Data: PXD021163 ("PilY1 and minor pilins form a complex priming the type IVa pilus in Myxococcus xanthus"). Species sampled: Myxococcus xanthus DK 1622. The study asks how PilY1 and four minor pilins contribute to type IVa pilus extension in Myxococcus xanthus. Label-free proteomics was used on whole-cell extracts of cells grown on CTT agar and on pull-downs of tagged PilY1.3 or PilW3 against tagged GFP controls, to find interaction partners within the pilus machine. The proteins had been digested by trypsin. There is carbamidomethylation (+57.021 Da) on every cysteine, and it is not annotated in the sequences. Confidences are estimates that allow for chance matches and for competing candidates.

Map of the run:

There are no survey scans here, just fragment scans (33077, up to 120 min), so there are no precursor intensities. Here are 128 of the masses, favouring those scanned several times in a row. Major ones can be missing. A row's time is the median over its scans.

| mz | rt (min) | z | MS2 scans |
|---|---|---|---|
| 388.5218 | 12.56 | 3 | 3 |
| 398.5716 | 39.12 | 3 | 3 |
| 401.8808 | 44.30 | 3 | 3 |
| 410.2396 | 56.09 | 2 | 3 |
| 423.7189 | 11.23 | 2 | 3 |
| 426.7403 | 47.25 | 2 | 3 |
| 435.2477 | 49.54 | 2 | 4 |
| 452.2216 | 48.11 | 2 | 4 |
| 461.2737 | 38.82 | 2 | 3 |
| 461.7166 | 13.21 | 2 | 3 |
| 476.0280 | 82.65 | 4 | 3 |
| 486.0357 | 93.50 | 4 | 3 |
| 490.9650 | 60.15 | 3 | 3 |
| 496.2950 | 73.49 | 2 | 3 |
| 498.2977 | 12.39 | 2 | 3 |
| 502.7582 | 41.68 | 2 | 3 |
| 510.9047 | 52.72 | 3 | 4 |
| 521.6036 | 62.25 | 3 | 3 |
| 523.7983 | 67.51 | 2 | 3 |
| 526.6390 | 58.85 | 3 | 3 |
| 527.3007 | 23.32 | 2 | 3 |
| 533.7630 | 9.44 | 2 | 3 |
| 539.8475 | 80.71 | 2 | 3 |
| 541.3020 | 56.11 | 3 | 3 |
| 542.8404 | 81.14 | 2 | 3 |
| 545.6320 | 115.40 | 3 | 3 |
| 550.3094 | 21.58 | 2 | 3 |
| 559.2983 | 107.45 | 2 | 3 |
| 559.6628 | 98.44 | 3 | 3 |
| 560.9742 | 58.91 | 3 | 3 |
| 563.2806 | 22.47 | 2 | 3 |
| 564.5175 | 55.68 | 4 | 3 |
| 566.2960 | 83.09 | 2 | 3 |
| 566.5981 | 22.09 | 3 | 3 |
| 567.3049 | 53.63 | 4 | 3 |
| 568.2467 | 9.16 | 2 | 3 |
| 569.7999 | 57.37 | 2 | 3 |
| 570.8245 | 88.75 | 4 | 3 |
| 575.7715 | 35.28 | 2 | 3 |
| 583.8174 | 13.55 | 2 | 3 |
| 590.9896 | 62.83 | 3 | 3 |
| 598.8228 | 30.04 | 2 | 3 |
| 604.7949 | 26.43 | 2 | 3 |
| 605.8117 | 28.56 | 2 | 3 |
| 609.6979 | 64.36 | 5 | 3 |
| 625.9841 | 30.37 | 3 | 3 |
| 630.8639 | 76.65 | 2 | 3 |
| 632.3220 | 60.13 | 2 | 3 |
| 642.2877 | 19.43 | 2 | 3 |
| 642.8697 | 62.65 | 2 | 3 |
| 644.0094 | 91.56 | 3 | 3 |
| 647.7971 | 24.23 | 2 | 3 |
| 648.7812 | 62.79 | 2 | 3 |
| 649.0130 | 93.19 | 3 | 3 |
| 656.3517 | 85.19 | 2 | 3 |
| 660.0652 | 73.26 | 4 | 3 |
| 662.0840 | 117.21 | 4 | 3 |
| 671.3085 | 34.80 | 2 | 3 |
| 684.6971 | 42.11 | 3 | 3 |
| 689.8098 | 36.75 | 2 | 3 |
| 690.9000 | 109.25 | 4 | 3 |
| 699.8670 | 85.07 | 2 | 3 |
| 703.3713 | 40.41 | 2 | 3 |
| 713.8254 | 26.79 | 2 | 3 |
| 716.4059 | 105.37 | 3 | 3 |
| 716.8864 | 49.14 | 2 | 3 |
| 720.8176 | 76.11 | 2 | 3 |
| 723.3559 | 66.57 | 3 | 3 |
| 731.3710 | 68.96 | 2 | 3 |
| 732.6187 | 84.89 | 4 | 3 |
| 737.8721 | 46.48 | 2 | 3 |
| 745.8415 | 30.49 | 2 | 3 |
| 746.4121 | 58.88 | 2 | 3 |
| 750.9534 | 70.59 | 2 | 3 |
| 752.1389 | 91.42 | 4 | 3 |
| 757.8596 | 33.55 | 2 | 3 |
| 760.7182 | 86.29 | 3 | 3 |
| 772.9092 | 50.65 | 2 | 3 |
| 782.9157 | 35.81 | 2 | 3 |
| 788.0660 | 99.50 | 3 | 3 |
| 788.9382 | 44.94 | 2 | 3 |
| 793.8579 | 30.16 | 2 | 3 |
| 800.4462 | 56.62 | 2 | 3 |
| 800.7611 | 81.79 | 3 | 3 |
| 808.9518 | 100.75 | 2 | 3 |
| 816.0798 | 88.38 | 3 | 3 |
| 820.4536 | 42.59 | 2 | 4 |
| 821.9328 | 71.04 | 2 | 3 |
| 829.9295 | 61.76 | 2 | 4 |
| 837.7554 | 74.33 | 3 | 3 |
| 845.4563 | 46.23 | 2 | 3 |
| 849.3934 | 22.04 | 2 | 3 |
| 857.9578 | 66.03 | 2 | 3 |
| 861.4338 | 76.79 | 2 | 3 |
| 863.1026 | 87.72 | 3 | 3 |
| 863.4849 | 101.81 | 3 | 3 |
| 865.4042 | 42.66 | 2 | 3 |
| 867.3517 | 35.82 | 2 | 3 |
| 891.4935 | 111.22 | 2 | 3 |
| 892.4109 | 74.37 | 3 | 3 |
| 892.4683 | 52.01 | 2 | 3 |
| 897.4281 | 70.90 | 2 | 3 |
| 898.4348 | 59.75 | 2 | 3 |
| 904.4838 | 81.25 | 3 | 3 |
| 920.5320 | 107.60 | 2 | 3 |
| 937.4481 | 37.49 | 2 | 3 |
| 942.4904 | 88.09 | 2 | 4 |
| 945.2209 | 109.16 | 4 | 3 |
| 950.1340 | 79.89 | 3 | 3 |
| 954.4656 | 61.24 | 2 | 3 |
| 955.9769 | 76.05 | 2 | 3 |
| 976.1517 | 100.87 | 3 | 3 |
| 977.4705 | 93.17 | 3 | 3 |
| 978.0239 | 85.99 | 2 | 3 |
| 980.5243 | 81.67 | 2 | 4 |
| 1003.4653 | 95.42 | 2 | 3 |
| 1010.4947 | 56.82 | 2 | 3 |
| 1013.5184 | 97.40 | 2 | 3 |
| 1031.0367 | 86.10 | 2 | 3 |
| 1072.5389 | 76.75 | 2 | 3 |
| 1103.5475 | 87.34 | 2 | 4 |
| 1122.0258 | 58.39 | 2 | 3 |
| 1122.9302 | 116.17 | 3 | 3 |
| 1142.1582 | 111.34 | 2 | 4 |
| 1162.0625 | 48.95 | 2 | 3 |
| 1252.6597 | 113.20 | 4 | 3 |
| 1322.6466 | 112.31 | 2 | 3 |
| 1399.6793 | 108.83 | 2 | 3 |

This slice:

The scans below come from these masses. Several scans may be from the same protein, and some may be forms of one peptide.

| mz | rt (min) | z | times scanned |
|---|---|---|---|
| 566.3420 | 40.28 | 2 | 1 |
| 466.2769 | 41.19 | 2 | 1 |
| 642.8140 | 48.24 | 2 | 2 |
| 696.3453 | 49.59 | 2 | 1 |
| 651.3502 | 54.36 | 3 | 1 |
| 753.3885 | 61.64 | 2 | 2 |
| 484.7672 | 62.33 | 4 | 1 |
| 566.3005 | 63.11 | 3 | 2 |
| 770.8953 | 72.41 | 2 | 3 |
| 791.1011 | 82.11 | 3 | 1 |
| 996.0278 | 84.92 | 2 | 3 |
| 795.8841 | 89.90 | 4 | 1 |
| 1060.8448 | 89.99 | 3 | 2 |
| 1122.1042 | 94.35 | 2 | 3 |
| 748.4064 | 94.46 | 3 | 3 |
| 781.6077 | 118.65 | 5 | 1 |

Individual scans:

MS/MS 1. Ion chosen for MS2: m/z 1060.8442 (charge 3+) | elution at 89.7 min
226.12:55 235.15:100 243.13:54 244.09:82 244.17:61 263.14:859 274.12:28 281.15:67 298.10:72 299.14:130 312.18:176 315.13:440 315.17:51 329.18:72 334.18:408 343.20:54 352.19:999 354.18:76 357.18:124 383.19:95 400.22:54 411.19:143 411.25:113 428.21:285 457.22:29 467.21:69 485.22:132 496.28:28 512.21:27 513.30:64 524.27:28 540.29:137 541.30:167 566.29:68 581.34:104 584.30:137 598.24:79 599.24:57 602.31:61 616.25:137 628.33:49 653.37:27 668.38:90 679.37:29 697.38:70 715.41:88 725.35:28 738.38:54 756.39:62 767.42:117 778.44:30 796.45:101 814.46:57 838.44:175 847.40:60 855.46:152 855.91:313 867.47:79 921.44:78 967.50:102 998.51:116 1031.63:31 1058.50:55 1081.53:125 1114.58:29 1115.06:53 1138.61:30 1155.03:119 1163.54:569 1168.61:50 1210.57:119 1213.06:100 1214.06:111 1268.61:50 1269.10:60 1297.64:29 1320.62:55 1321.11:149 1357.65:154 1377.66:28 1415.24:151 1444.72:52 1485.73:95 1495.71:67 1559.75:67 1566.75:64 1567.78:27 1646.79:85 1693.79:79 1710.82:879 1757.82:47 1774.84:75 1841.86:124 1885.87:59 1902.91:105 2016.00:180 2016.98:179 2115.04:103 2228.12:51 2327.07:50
Assigned peaks:
312.18: y2 +HR
411.25: y3 +V
540.29: y4 +E
653.37: y5 +I
767.42: y6 +N
967.50: y8 +EA
1081.53: y9 +N
1210.57: y10 +E
1357.65: y11 +F
1485.73: y12 +Q
1710.82: y14 +PQ
855.91: y14++
1841.86: y15 +M
921.44: y15++
1163.54: y19++
1213.06: y20++ +V
1320.62: y22++ +SQ
315.13: b3 +ANE
428.21: b4 +L
541.30: b5 +L
628.33: b6 +S
756.39: b7 +Q
855.46: b8 +V
1567.78: b14
1693.79: y14-NH3
847.40: y14-NH3++
1155.03: y19-NH3++
298.10: b3-NH3
411.19: b4-NH3
524.27: b5-NH3
738.38: b7-H2O
400.22: a4
513.30: a5
226.12: PQ internal
243.13: EL internal
244.09: NE internal
274.12: SW internal
299.14: PNS internal
315.17: SQV internal
329.18: LSQ internal
354.18: PQQ internal
357.18: NEL internal
485.22: MPQQ internal
616.25: PNSWM internal
Candidate peptides:
1) ANELLSQVPNSWMPQQFENEANIEVHR (99%)
Protein: Cysteine synthase (cysK, Q1DC00)

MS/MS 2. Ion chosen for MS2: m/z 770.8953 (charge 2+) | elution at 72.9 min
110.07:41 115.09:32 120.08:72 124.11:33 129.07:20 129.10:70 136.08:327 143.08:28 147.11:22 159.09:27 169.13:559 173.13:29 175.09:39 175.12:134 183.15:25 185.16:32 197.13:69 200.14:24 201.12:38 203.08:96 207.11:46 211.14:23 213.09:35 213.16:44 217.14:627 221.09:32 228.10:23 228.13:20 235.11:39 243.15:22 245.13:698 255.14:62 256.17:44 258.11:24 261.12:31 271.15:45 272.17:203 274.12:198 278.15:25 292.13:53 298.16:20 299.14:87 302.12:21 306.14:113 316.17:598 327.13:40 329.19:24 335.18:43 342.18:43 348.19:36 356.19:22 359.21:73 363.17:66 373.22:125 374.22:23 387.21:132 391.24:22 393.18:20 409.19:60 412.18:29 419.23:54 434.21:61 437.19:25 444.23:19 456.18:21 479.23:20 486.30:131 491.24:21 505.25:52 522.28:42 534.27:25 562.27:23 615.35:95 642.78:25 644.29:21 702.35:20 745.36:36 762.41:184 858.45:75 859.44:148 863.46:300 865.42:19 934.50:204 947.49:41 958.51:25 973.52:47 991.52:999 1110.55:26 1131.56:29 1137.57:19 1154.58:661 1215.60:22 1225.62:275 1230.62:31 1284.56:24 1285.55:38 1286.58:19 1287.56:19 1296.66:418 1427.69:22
Assigned peaks:
175.12: y1 +R
272.17: y2 +P
373.22: y3 +T
486.30: y4 +L
615.35: y5 +E
762.41: y6 +F
863.46: y7 +T
934.50: y8 +A
991.52: y9 +G
1154.58: y10 +Y
1225.62: y11 +A
1296.66: y12 +A
1427.69: y13 +M
245.13: b2 +LM
316.17: b3 +A
387.21: b4 +A
255.14: y2-NH3
356.19: y3-NH3
973.52: y9-H2O
298.16: b3-H2O
217.14: a2
359.21: a4
115.09: AA-CO internal
129.07: GA internal
143.08: AA internal
175.09: MA-CO internal
203.08: MA internal
207.11: AY-CO internal
221.09: YG internal
235.11: AY internal
274.12: MAA internal
292.13: AYG internal
306.14: AAY internal
363.17: AAYG internal
393.18: YGAT internal
437.19: MAAY internal
120.08: imm. F
136.08: imm. Y
Candidate peptides:
1) LMAAYGATFELTPR (99%)
Protein: Cysteine synthase (cysK, Q1DC00)

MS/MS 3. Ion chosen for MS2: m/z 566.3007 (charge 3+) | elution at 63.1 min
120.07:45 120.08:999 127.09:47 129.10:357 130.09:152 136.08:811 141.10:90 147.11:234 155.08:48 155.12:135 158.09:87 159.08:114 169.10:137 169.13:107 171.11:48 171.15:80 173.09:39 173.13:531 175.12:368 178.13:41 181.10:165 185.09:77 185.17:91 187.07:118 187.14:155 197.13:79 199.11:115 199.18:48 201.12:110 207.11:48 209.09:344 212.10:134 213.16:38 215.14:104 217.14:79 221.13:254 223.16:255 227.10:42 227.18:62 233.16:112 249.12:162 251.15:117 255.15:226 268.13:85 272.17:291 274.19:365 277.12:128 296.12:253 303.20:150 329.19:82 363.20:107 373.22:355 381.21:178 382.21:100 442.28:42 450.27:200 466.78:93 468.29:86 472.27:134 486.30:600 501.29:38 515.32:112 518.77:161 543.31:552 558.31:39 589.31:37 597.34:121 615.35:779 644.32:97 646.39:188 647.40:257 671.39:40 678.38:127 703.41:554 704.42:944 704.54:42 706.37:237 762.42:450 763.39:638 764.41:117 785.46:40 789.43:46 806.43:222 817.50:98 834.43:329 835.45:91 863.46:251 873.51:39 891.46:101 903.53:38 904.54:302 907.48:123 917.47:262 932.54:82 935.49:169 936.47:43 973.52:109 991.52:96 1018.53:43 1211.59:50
Against scan 2, this peptide measures about 156.10 Da heavier. The peaks in common include scan 2's y1, y2, y3, y4, y5, y6, y7 and y9. Shifted by that mass: that scan's b3 to 472.27 (b4 here), b4 to 543.31 (b5 here).
Assigned peaks:
175.12: y1 +R
272.17: y2 +P
373.22: y3 +T
486.30: y4 +L
615.35: y5 +E
762.42: y6 +F
863.46: y7 +T
991.52: y9 +GA
472.27: b4
543.31: b5 +A
706.37: b6 +Y
763.39: b7 +G
834.43: b8 +A
1211.59: b11 +TFE
158.09: y1-NH3
255.15: y2-NH3
468.29: y4-H2O
597.34: y5-H2O
973.52: y9-H2O
127.09: b2-NH3++
917.47: b9-H2O
515.32: a5
678.38: a6
806.43: a8
155.08: AT-H2O internal
171.11: TP-CO internal
173.09: AT internal
181.10: TP-H2O internal
187.14: LT-CO internal
197.13: LT-H2O internal
199.11: TP internal
215.14: LT internal
221.13: TF-CO internal
249.12: TF internal
277.12: FE internal
120.08: imm. F
136.08: imm. Y
Candidate peptides:
1) RLMAAYGATFELTPR (99%)
Protein: Cysteine synthase (cysK, Q1DC00)

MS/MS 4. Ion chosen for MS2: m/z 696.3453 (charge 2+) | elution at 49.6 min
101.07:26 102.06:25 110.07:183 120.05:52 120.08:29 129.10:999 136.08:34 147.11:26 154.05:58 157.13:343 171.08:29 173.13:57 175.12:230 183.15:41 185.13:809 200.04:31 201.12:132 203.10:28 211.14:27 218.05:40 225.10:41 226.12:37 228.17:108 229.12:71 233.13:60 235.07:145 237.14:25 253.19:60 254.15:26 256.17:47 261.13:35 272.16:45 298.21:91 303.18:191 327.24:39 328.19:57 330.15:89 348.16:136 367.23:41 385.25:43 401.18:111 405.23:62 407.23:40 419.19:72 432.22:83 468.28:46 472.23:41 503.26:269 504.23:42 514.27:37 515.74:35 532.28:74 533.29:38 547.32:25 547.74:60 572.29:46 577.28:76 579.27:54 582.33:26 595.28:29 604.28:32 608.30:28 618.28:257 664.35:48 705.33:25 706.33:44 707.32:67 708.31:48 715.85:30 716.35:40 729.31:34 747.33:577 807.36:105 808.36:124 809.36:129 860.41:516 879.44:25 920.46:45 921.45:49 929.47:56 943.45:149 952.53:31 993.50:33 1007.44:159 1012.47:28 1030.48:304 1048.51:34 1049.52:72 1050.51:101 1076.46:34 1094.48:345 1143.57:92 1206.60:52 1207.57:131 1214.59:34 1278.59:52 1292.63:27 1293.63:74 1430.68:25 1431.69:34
Assigned peaks:
175.12: y1 +R
303.18: y2 +Q
432.22: y3 +E
503.26: y4 +A
618.28: y5 +D
747.33: y6 +E
860.41: y7 +I
1007.44: y8 +M[Oxidation]
504.23: y8++
1094.48: y9 +S
547.74: y9++
1207.57: y10 +L
604.28: y10++
1278.59: y11 +A
185.13: b2 +IA
298.21: b3 +L
385.25: b4 +S
532.28: b5 +M[Oxidation]
729.31: y6-H2O
943.45: y8-CH4SO
472.23: y8-CH4SO++
1030.48: y9-CH4SO
1076.46: y9-H2O
515.74: y9-CH4SO++
1143.57: y10-CH4SO
572.29: y10-CH4SO++
595.28: y10-H2O++
367.23: b4-H2O
468.28: b5-CH4SO
514.27: b5-H2O
157.13: a2
664.35: precursor-CH4SO++
173.13: LS-CO internal
201.12: LS internal
233.13: M[Oxidation]I-CO internal
235.07: SM[Oxidation] internal
254.15: ALS-H2O internal
261.13: M[Oxidation]I internal
272.16: ALS internal
330.15: LSM[Oxidation]-H2O internal
348.16: LSM[Oxidation] internal
419.19: ALSM[Oxidation] internal
101.07: imm. Q
102.06: imm. E
Candidate peptides:
1) IALSM[Oxidation]IEDAEQR (99%)
Protein: Cysteine synthase (cysK, Q1DC00)

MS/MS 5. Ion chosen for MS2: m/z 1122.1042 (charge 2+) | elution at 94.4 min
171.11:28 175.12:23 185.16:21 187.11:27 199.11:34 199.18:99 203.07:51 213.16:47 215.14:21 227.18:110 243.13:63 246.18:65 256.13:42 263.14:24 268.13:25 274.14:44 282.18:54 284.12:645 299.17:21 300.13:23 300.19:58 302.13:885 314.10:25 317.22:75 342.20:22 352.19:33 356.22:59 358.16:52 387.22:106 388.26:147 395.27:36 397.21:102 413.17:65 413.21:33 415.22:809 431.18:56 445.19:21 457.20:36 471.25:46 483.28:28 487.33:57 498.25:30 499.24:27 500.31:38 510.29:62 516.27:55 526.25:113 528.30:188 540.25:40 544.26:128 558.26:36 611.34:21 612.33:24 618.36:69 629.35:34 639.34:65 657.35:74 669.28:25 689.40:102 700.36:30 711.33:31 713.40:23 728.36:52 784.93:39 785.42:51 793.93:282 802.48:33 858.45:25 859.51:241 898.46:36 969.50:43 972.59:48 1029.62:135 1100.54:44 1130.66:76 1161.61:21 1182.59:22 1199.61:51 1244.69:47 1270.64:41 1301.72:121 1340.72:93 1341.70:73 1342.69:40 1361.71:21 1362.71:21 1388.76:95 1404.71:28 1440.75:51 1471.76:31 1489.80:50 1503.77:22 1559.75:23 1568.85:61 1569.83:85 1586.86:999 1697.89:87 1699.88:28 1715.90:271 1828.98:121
Assigned peaks:
246.18: y2 +VK
317.22: y3 +A
388.26: y4 +A
487.33: y5 +V
618.36: y6 +M
689.40: y7 +A
802.48: y8 +L
859.51: y9 +G
972.59: y10 +I
1029.62: y11 +G
1130.66: y12 +T
1244.69: y13 +N
1301.72: y14 +G
1388.76: y15 +S
1489.80: y16 +T
1586.86: y17 +P
793.93: y17++
1715.90: y18 +E
858.45: y18++
1828.98: y19 +I
203.07: b2 +DS
302.13: b3 +V
415.22: b4 +I
528.30: b5 +I
657.35: b6 +E
300.19: y3-NH3
1568.85: y17-H2O
1569.83: y17-NH3
784.93: y17-H2O++
785.42: y17-NH3++
1697.89: y18-H2O
284.12: b3-H2O
397.21: b4-H2O
510.29: b5-H2O
639.34: b6-H2O
274.14: a3
387.22: a4
500.31: a5
629.35: a6
171.11: GI internal
185.16: VI-CO internal
187.11: SV internal
199.11: PT internal
199.18: II-CO internal
213.16: VI internal
215.14: IE-CO internal
227.18: II internal
243.13: IE internal
356.22: IIE internal
457.20: PTSGN internal
Candidate peptides:
1) DSVIIEPTSGNTGIGLAMVAAVK (99%)
Protein: Cysteine synthase (cysK, Q1DC00)

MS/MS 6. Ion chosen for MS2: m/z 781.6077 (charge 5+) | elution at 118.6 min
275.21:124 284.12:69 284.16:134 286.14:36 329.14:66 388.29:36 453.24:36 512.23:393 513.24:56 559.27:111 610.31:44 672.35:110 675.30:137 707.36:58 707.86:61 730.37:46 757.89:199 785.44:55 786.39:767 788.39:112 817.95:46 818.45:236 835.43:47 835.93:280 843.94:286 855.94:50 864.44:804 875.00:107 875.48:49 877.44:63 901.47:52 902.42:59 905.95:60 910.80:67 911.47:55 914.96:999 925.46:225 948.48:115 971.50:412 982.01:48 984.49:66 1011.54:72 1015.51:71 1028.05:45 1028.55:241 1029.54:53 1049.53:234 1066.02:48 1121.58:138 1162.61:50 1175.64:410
Assigned peaks:
275.21: y2 +KK
388.29: y3 +L
877.44: y7
948.48: y8 +A
1049.53: y9 +T
1162.61: y10 +I
707.36: y13++ +GGH
757.89: y14++ +T
786.39: y15++ +G
835.93: y16++ +V
864.44: y17++ +G
914.96: y18++ +T
610.31: y18+++
971.50: y19++ +I
1028.05: y20++ +L
559.27: b5
672.35: b6 +I
785.44: b7 +L
1028.55: b9 +KD
1175.64: b10 +F
843.94: b15++
925.46: b16++ +Y
982.01: b17++ +L
855.94: y17-NH3++
905.95: y18-H2O++
284.16: b3-H2O
1011.54: b9-NH3
835.43: b15-NH3++
1029.54: b18-H2O++
284.12: PEG internal
286.14: GLD internal
512.23: PEGLD internal
675.30: PEGLDY internal
707.86: y13++ isotope
Candidate peptides:
1) TTVQEILKDFPEGLDYLITGVGTGGHITACAEELKK (99%)
Protein: Cysteine synthase (cysK, Q1DC00)

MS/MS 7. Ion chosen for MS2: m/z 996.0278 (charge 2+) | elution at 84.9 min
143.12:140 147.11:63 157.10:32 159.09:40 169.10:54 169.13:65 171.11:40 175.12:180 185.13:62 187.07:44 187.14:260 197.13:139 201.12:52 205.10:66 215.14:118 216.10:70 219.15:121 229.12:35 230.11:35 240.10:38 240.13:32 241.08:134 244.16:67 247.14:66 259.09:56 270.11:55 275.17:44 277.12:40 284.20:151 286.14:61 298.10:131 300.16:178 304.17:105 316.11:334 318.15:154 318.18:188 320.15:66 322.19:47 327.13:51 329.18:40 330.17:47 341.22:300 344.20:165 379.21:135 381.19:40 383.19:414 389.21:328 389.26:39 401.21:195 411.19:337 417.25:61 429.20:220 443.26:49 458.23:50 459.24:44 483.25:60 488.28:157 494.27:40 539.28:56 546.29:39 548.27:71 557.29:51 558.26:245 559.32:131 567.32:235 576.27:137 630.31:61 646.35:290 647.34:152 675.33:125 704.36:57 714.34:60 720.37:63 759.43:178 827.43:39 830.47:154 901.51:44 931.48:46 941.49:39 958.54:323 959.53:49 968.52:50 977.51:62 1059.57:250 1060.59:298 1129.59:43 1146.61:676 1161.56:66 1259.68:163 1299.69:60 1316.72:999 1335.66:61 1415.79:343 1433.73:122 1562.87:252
Assigned peaks:
147.11: y1 +K
275.17: y2 +Q
389.21: y3 +N
488.28: y4 +V
559.32: y5 +A
646.35: y6 +S
759.43: y7 +L
830.47: y8 +A
901.51: y9 +A
958.54: y10 +G
1059.57: y11 +T
1146.61: y12 +S
1259.68: y13 +I
1316.72: y14 +G
1415.79: y15 +V
1562.87: y16 +F
259.09: b2 +EE
316.11: b3 +G
429.20: b4 +I
576.27: b5 +F
675.33: b6 +V
941.49: y10-NH3
1129.59: y12-NH3
1299.69: y14-NH3
241.08: b2-H2O
298.10: b3-H2O
411.19: b4-H2O
558.26: b5-H2O
714.34: b7-H2O
827.43: b8-H2O
401.21: a4
548.27: a5
647.34: a6
143.12: GI-CO internal
157.10: VG internal
171.11: GI internal
185.13: AL internal
187.07: EG internal
201.12: IS internal
219.15: FV-CO internal
230.11: TGA internal
247.14: FV internal
300.16: EGI internal
304.17: FVG internal
318.18: GIF internal
417.25: GIFV internal
1060.59: y11 isotope
Candidate peptides:
1) EEGIFVGISTGAALSAVNQK (99%)
Protein: Cysteine synthase (cysK, Q1DC00)

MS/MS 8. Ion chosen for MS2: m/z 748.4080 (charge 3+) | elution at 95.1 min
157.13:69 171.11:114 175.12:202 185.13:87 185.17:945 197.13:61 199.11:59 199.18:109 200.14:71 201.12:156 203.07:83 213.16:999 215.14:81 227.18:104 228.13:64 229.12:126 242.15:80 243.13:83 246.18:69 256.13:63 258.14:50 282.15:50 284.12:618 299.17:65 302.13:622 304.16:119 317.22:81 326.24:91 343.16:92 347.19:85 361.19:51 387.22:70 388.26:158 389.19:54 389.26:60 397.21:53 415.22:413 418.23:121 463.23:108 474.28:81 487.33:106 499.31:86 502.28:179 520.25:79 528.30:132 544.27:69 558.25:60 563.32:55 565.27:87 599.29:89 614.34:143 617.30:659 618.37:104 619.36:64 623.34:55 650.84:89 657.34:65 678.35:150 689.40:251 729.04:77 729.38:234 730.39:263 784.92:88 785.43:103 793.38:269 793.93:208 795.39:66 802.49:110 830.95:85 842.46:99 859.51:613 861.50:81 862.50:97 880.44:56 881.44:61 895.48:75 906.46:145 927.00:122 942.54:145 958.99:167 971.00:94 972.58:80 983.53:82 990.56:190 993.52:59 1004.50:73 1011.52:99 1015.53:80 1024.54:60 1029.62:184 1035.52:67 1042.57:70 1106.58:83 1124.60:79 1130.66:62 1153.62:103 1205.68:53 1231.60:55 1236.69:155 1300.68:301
Same neutral mass as scan 5, at another charge. Shared peaks include scan 5's y5, y6, y7, y8, y9, y11, y12 and y17++.
Assigned peaks:
246.18: y2 +VK
317.22: y3 +A
388.26: y4 +A
487.33: y5 +V
618.37: y6 +M
689.40: y7 +A
802.49: y8 +L
859.51: y9 +G
1029.62: y11 +GI
1130.66: y12 +T
793.93: y17++
203.07: b2 +DS
302.13: b3 +V
415.22: b4 +I
528.30: b5 +I
657.34: b6 +E
614.34: y13-NH3++
784.92: y17-H2O++
785.43: y17-NH3++
284.12: b3-H2O
397.21: b4-H2O
387.22: a4
228.13: GIG internal
242.15: GLA internal
326.24: VII internal
343.16: PTSG internal
558.25: PTSGNT internal
Candidate peptides:
1) DSVIIEPTSGNTGIGLAMVAAVK (90%)
Protein: Cysteine synthase (cysK, Q1DC00)

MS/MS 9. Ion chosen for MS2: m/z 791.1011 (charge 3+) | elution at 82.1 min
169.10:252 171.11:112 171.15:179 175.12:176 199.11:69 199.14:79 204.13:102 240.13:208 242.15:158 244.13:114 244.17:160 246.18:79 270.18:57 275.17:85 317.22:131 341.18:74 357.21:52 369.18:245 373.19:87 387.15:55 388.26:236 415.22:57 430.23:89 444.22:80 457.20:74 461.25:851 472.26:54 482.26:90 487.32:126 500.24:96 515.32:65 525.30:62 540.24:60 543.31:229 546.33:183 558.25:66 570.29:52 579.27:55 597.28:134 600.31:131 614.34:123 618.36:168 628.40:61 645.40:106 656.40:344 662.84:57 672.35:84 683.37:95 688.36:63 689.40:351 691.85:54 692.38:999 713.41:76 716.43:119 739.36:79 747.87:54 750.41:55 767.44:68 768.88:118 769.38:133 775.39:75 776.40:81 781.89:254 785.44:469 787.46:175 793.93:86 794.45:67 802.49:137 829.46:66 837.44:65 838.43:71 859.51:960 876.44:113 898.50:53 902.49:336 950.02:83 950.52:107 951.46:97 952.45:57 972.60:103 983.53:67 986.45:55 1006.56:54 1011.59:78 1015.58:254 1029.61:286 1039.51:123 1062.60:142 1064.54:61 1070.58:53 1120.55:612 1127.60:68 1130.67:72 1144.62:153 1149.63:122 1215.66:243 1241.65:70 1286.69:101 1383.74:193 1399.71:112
Compared with scan 8, the neutral mass is about 128.08 Da heavier. Shared peaks include that scan's y5, y6, y7, y8, y9, y11, y12 and y17++. Shifted by that mass: scan 8's b4 to 543.31 (b5 here), b6 to 785.44 (b7 here).
Assigned peaks:
246.18: y2 +VK
317.22: y3 +A
388.26: y4 +A
487.32: y5 +V
244.17: y5++
618.36: y6 +M
689.40: y7 +A
802.49: y8 +L
859.51: y9 +G
972.60: y10 +I
1029.61: y11 +G
515.32: y11++
1130.67: y12 +T
793.93: y17++
244.13: b2 +KD
430.23: b4 +SV
543.31: b5 +I
656.40: b6 +I
785.44: b7 +E
983.53: b9 +PT
1070.58: b10 +S
1127.60: b11 +G
1399.71: b14 +NTG
614.34: y13-NH3++
525.30: b5-H2O
767.44: b7-H2O
662.84: b13-H2O++
691.85: b14-NH3++
776.40: b16-H2O++
628.40: a6
242.15: GLA internal
373.19: GLAM internal
415.22: DSVI internal
457.20: PTSGN internal
558.25: PTSGNT internal
Candidate peptides:
1) KDSVIIEPTSGNTGIGLAMVAAVK (99%)
Protein: Cysteine synthase (cysK, Q1DC00)

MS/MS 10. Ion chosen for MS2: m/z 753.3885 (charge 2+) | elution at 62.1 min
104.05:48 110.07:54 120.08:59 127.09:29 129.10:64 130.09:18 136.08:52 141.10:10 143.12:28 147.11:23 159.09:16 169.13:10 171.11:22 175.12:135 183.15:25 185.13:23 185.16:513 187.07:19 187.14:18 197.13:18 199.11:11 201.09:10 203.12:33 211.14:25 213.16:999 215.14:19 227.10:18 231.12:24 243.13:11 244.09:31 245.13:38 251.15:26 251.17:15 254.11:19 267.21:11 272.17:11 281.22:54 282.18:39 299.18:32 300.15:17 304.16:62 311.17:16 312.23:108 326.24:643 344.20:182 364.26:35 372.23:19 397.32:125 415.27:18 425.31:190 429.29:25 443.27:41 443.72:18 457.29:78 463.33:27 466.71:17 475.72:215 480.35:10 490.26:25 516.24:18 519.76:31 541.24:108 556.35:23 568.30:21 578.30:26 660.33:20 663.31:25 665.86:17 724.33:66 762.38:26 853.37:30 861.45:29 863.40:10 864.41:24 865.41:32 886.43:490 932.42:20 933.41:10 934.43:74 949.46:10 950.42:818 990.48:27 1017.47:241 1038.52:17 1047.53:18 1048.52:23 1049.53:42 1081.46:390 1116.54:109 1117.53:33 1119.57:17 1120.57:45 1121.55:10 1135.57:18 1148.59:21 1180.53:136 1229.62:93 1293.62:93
Assigned peaks:
175.12: y1 +R
304.16: y2 +E
490.26: y4 +SV
724.33: y6 +SM[Oxidation]
853.37: y7 +E
950.42: y8 +P
475.72: y8++
1081.46: y9 +M
541.24: y9++
1180.53: y10 +V
1293.62: y11 +L
213.16: b2 +LV
326.24: b3 +L
425.31: b4 +V
556.35: b5 +M
660.33: y6-CH4SO
886.43: y8-CH4SO
932.42: y8-H2O
443.72: y8-CH4SO++
466.71: y8-H2O++
1017.47: y9-CH4SO
1116.54: y10-CH4SO
1229.62: y11-CH4SO
185.16: a2
397.32: a4
199.11: PE-CO internal
203.12: VM-CO internal
227.10: PE internal
231.12: VM internal
312.23: VLV internal
344.20: LVM internal
443.27: VLVM internal
104.05: imm. M
Candidate peptides:
1) LVLVMPESM[Oxidation]SVER (99%)
Protein: Cysteine synthase (cysK, Q1DC00)

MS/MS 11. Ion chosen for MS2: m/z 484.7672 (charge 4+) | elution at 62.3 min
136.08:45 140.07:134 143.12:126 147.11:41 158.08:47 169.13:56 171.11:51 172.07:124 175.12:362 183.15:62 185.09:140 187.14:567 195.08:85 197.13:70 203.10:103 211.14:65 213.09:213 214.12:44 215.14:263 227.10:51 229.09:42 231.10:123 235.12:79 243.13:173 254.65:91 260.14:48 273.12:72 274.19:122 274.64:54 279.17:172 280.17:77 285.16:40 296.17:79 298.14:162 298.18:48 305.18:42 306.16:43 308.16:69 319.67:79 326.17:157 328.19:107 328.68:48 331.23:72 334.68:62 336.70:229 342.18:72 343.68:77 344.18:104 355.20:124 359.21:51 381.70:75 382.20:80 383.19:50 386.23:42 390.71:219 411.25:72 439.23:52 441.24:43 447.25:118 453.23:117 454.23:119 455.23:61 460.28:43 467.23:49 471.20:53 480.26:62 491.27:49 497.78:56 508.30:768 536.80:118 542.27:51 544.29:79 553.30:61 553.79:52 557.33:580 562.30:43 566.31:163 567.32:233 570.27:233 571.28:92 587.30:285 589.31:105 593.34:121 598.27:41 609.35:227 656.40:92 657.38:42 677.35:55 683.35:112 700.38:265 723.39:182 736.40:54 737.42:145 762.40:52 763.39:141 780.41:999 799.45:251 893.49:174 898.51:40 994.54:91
Assigned peaks:
175.12: y1 +R
274.19: y2 +V
411.25: y3 +H
508.30: y4 +P
254.65: y4++
609.35: y5 +T
305.18: y5++
723.39: y6 +N
780.41: y7 +G
390.71: y7++
893.49: y8 +I
447.25: y8++
994.54: y9 +T
497.78: y9++
260.14: b2 +MK
359.21: b3 +V
587.30: b5 +NN
700.38: b6 +I
491.27: y4-NH3
296.17: y5-H2O++
762.40: y7-H2O
763.39: y7-NH3
381.70: y7-H2O++
382.20: y7-NH3++
570.27: b5-NH3
683.35: b6-NH3
342.18: b6-NH3++
480.26: precursor-H2O++++
143.12: IG-CO internal
171.11: IG internal
172.07: GN internal
187.14: TI-CO internal
197.13: TI-H2O internal
203.10: ET-CO internal
213.09: ET-H2O internal
214.12: VN internal
215.14: TI internal
229.09: NN internal
231.10: ET internal
235.12: PH internal
243.13: LE internal
273.12: GNT internal
285.16: IGN internal
326.17: LET-H2O internal
344.18: LET internal
441.24: VNNI internal
Candidate peptides:
1) MKVNNILETIGNTPHVR (99%)
Protein: Cysteine synthase (cysK, Q1DC00)

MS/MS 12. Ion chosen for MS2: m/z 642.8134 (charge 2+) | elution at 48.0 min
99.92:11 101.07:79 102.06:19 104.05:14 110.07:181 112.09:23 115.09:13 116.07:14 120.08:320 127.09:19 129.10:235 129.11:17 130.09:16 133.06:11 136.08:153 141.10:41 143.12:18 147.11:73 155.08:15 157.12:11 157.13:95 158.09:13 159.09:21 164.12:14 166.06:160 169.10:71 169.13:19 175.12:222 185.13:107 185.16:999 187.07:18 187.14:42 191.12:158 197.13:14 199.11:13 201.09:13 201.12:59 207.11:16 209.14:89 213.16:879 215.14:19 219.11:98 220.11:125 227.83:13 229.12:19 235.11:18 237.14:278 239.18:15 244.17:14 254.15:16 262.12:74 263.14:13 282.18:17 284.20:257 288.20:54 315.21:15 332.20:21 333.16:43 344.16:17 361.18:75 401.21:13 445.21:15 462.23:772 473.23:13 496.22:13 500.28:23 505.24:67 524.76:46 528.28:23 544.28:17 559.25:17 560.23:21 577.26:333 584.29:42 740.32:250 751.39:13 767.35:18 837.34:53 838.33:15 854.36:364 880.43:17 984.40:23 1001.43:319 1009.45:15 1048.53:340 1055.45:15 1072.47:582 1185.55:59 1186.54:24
Assigned peaks:
175.12: y1 +R
361.18: y3 +GE
462.23: y4 +T
577.26: y5 +D
740.32: y6 +Y
854.36: y7 +N
1001.43: y8 +F
1072.47: y9 +A
1185.55: y10 +L
213.16: b2 +VL
284.20: b3 +A
158.09: y1-NH3
344.16: y3-NH3
445.21: y4-NH3
559.25: y5-H2O
560.23: y5-NH3
837.34: y7-NH3
984.40: y8-NH3
1055.45: y9-NH3
528.28: b5-NH3
185.16: a2
157.13: LA-CO internal
185.13: LA internal
187.07: GE internal
191.12: AF-CO internal
219.11: AF internal
262.12: FN internal
332.20: LAF internal
333.16: AFN internal
102.06: imm. E
112.09: imm. R-NH3
120.08: imm. F
129.11: imm. R
136.08: imm. Y
Candidate peptides:
1) VLAFNYDTGER (99%)
Protein: Cysteine synthase (cysK, Q1DC00)

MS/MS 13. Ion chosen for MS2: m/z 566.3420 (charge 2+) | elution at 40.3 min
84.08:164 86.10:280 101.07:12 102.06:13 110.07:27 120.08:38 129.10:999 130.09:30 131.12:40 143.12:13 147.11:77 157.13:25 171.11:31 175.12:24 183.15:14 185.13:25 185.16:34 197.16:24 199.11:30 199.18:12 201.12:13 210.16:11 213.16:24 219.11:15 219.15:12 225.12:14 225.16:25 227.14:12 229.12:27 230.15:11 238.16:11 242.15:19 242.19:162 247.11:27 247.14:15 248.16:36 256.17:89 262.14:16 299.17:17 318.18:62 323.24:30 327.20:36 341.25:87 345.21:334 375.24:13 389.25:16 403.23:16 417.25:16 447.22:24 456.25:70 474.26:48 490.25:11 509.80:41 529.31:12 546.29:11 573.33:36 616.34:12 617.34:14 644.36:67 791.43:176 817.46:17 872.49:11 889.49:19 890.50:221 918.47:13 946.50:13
Assigned peaks:
147.11: y1 +K
248.16: y2 +T
345.21: y3 +P
474.26: y4 +E
573.33: y5 +V
644.36: y6 +A
791.43: y7 +F
890.50: y8 +V
509.80: y9++ +K
242.19: b2 +LK
341.25: b3 +V
129.10: y1-H2O
130.09: y1-NH3
230.15: y2-H2O
327.20: y3-H2O
456.25: y4-H2O
872.49: y8-H2O
225.16: b2-NH3
323.24: b3-H2O
143.12: AV-CO internal
171.11: AV internal
199.11: PT internal
201.12: VE-CO internal
219.11: FA internal
219.15: VF-CO internal
229.12: VE internal
247.14: VF internal
318.18: VFA internal
375.24: KVF internal
417.25: VFAV internal
447.22: FAVE internal
84.08: imm. K-NH3
86.10: imm. L/I
102.06: imm. E
120.08: imm. F
Candidate peptides:
1) LKVFAVEPTK (99%)
Protein: Cysteine synthase (cysK, Q1DC00)

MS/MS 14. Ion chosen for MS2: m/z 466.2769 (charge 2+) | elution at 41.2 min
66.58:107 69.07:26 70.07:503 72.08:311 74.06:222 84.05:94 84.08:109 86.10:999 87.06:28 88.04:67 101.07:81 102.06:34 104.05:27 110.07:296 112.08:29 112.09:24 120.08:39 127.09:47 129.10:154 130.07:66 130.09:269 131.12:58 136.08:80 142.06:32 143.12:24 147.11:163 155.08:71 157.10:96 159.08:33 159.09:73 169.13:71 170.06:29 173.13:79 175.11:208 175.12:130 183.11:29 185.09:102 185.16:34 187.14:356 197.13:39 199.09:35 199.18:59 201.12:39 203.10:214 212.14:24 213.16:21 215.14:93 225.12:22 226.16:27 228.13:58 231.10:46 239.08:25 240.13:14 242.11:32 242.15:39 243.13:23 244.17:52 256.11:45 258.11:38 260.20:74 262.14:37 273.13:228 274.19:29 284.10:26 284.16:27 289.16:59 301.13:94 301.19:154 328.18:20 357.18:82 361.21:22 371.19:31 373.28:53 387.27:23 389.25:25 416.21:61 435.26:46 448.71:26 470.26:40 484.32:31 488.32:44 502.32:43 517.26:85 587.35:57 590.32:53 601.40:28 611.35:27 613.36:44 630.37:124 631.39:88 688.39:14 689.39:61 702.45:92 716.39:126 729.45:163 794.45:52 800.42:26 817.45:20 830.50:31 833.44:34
Assigned peaks:
147.11: y1 +K
260.20: y2 +L
373.28: y3 +I
502.32: y4 +E
729.45: y6 +VQ
830.50: y7 +T
203.10: b2 +TT
129.10: y1-H2O
130.09: y1-NH3
613.36: y5-NH3
185.09: b2-H2O
284.16: b3-H2O
74.06: a1
175.11: a2
357.18: VQE internal
371.19: QEI internal
470.26: VQEI internal
72.08: imm. V
84.05: imm. E-H2O
84.08: imm. K-NH3
86.10: imm. L/I
101.07: imm. Q
102.06: imm. E
Candidate peptides:
1) TTVQEILK (99%)
Protein: Cysteine synthase (cysK, Q1DC00)

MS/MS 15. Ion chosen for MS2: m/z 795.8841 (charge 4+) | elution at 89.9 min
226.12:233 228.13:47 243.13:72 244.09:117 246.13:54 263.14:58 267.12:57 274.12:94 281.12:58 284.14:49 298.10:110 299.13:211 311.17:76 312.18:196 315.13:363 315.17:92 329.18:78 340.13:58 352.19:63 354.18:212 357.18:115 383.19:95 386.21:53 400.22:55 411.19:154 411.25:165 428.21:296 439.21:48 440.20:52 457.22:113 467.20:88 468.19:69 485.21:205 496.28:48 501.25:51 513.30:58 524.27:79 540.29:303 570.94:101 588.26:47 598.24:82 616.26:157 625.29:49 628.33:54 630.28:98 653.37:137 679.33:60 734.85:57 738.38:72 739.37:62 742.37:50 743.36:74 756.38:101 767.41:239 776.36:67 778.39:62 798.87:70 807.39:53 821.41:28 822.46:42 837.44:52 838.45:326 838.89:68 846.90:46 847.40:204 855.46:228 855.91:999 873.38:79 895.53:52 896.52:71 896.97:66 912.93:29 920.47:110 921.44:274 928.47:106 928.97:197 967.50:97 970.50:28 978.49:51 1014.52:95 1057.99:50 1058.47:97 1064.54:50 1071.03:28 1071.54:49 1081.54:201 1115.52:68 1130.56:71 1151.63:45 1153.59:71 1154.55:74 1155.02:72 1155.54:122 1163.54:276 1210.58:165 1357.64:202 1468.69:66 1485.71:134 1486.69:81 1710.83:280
The same neutral mass as scan 1, in a different charge state and at about the same time. The peaks in common include that scan's y9, y10, y11, y12, y14, y14++, y15++ and y19++.
Assigned peaks:
312.18: y2 +HR
411.25: y3 +V
540.29: y4 +E
653.37: y5 +I
767.41: y6 +N
838.45: y7 +A
967.50: y8 +E
1081.54: y9 +N
1210.58: y10 +E
1357.64: y11 +F
679.33: y11++
1485.71: y12 +Q
743.36: y12++
807.39: y13++ +Q
1710.83: y14 +P
855.91: y14++
570.94: y14+++
921.44: y15++ +M
1057.99: y17++ +SW
1163.54: y19++ +PN
315.13: b3 +ANE
428.21: b4 +L
628.33: b6 +LS
756.38: b7 +Q
855.46: b8 +V
1153.59: b11 +PNS
1468.69: y12-NH3
734.85: y12-NH3++
798.87: y13-NH3++
846.90: y14-H2O++
847.40: y14-NH3++
912.93: y15-NH3++
1155.02: y19-NH3++
298.10: b3-NH3
411.19: b4-NH3
524.27: b5-NH3
738.38: b7-H2O
739.37: b7-NH3
837.44: b8-H2O
400.22: a4
226.12: PQ internal
228.13: QV internal
243.13: EL internal
244.09: NE internal
246.13: SW-CO internal
274.12: SW internal
281.12: PNS-H2O internal
299.13: PNS internal
311.17: VPN internal
315.17: SQV internal
329.18: LSQ internal
354.18: PQQ internal
357.18: NEL internal
485.21: PNSW internal
501.25: PQQF internal
616.26: PNSWM internal
630.28: PQQFE internal
Candidate peptides:
1) ANELLSQVPNSWMPQQFENEANIEVHR (99%)
Protein: Cysteine synthase (cysK, Q1DC00)

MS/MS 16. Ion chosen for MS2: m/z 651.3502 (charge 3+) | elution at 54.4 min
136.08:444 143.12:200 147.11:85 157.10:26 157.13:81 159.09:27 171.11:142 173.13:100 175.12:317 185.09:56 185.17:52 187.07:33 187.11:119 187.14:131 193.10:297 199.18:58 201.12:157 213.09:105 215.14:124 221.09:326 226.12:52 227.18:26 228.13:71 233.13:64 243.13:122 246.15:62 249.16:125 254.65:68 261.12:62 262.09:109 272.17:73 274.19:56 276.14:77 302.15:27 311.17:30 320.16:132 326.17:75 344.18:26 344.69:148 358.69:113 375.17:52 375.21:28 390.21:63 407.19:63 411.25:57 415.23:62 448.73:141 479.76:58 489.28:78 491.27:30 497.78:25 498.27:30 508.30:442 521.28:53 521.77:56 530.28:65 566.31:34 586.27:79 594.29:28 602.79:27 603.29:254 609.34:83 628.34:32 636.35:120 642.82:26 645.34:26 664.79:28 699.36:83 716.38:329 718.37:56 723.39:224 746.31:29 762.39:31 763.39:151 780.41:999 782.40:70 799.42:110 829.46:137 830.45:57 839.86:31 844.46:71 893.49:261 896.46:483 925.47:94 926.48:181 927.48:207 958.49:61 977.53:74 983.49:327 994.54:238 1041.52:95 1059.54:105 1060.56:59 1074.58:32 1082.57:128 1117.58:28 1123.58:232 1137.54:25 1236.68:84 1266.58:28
Against scan 11, the neutral mass is about 15.99 Da heavier. Shared peaks include scan 11's y4, y4++, y5, y6, y7, y8, y9 and y9++. Shifted by that mass: that scan's b2 to 276.14, b3 to 375.21, b5 to 603.29, b6 to 716.38.
Assigned peaks:
175.12: y1 +R
274.19: y2 +V
411.25: y3 +H
508.30: y4 +P
254.65: y4++
609.34: y5 +T
723.39: y6 +N
780.41: y7 +G
893.49: y8 +I
994.54: y9 +T
497.78: y9++
1123.58: y10 +E
1236.68: y11 +L
276.14: b2 +M[Oxidation]K
375.21: b3 +V
603.29: b5 +NN
302.15: b5++
716.38: b6 +I
358.69: b6++
829.46: b7 +L
415.23: b7++
958.49: b8 +E
479.76: b8++
1059.54: b9 +T
530.28: b9++
491.27: y4-NH3
762.39: y7-H2O
763.39: y7-NH3
977.53: y9-NH3
830.45: y15-NH3++
586.27: b5-NH3
699.36: b6-NH3
521.28: b9-H2O++
521.77: b9-NH3++
645.34: precursor-H2O+++
143.12: IG-CO internal
171.11: IG internal
187.14: TI-CO internal
199.18: IL-CO internal
215.14: TI internal
227.18: IL internal
228.13: NI internal
243.13: LE internal
326.17: LET-H2O internal
344.18: LET internal
498.27: y9++ isotope
Candidate peptides:
1) M[Oxidation]KVNNILETIGNTPHVR (99%)
Protein: Cysteine synthase (cysK, Q1DC00)
Probable co-eluting peptide: GYVSPYFVTNR, charge 2, m/z 651.83; its peaks: b2 221.09, b3 320.16, y3 390.21, b4 407.19, y4 489.28, y5 636.35, y7 896.46, y8 983.49, y9 1082.57

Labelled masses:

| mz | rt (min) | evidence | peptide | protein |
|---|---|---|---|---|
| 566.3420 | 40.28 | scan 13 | LKVFAVEPTK | cysK |
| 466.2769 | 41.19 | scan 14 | TTVQEILK | cysK |
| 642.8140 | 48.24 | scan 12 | VLAFNYDTGER | cysK |
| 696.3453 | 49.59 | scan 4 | IALSM[Oxidation]IEDAEQR | cysK |
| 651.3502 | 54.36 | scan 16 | M[Oxidation]KVNNILETIGNTPHVR | cysK |
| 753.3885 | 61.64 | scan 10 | LVLVMPESM[Oxidation]SVER | cysK |
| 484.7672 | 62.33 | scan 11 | MKVNNILETIGNTPHVR | cysK |
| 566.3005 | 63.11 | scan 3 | RLMAAYGATFELTPR | cysK |
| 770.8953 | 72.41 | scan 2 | LMAAYGATFELTPR | cysK |
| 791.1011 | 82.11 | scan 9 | KDSVIIEPTSGNTGIGLAMVAAVK | cysK |
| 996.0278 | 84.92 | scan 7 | EEGIFVGISTGAALSAVNQK | cysK |
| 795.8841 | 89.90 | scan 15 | ANELLSQVPNSWMPQQFENEANIEVHR | cysK |
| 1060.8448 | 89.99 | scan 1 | ANELLSQVPNSWMPQQFENEANIEVHR | cysK |
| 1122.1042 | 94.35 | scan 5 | DSVIIEPTSGNTGIGLAMVAAVK | cysK |
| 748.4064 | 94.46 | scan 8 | DSVIIEPTSGNTGIGLAMVAAVK | cysK |
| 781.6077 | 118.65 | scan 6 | TTVQEILKDFPEGLDYLITGVGTGGHITACAEELKK | cysK |

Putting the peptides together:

- Scans 1, 2, 3, 4, 5, 6, 7, 8, 9, 10, 11, 12, 13, 14, 15 and 16: 13 peptides of Cysteine synthase (cysK, Q1DC00). These scans cover residues 1-17, 45-56, 61-84, 88-100, 102-116, 127-153, 155-190, 195-204, 256-275 and 285-295 of its 306 residues.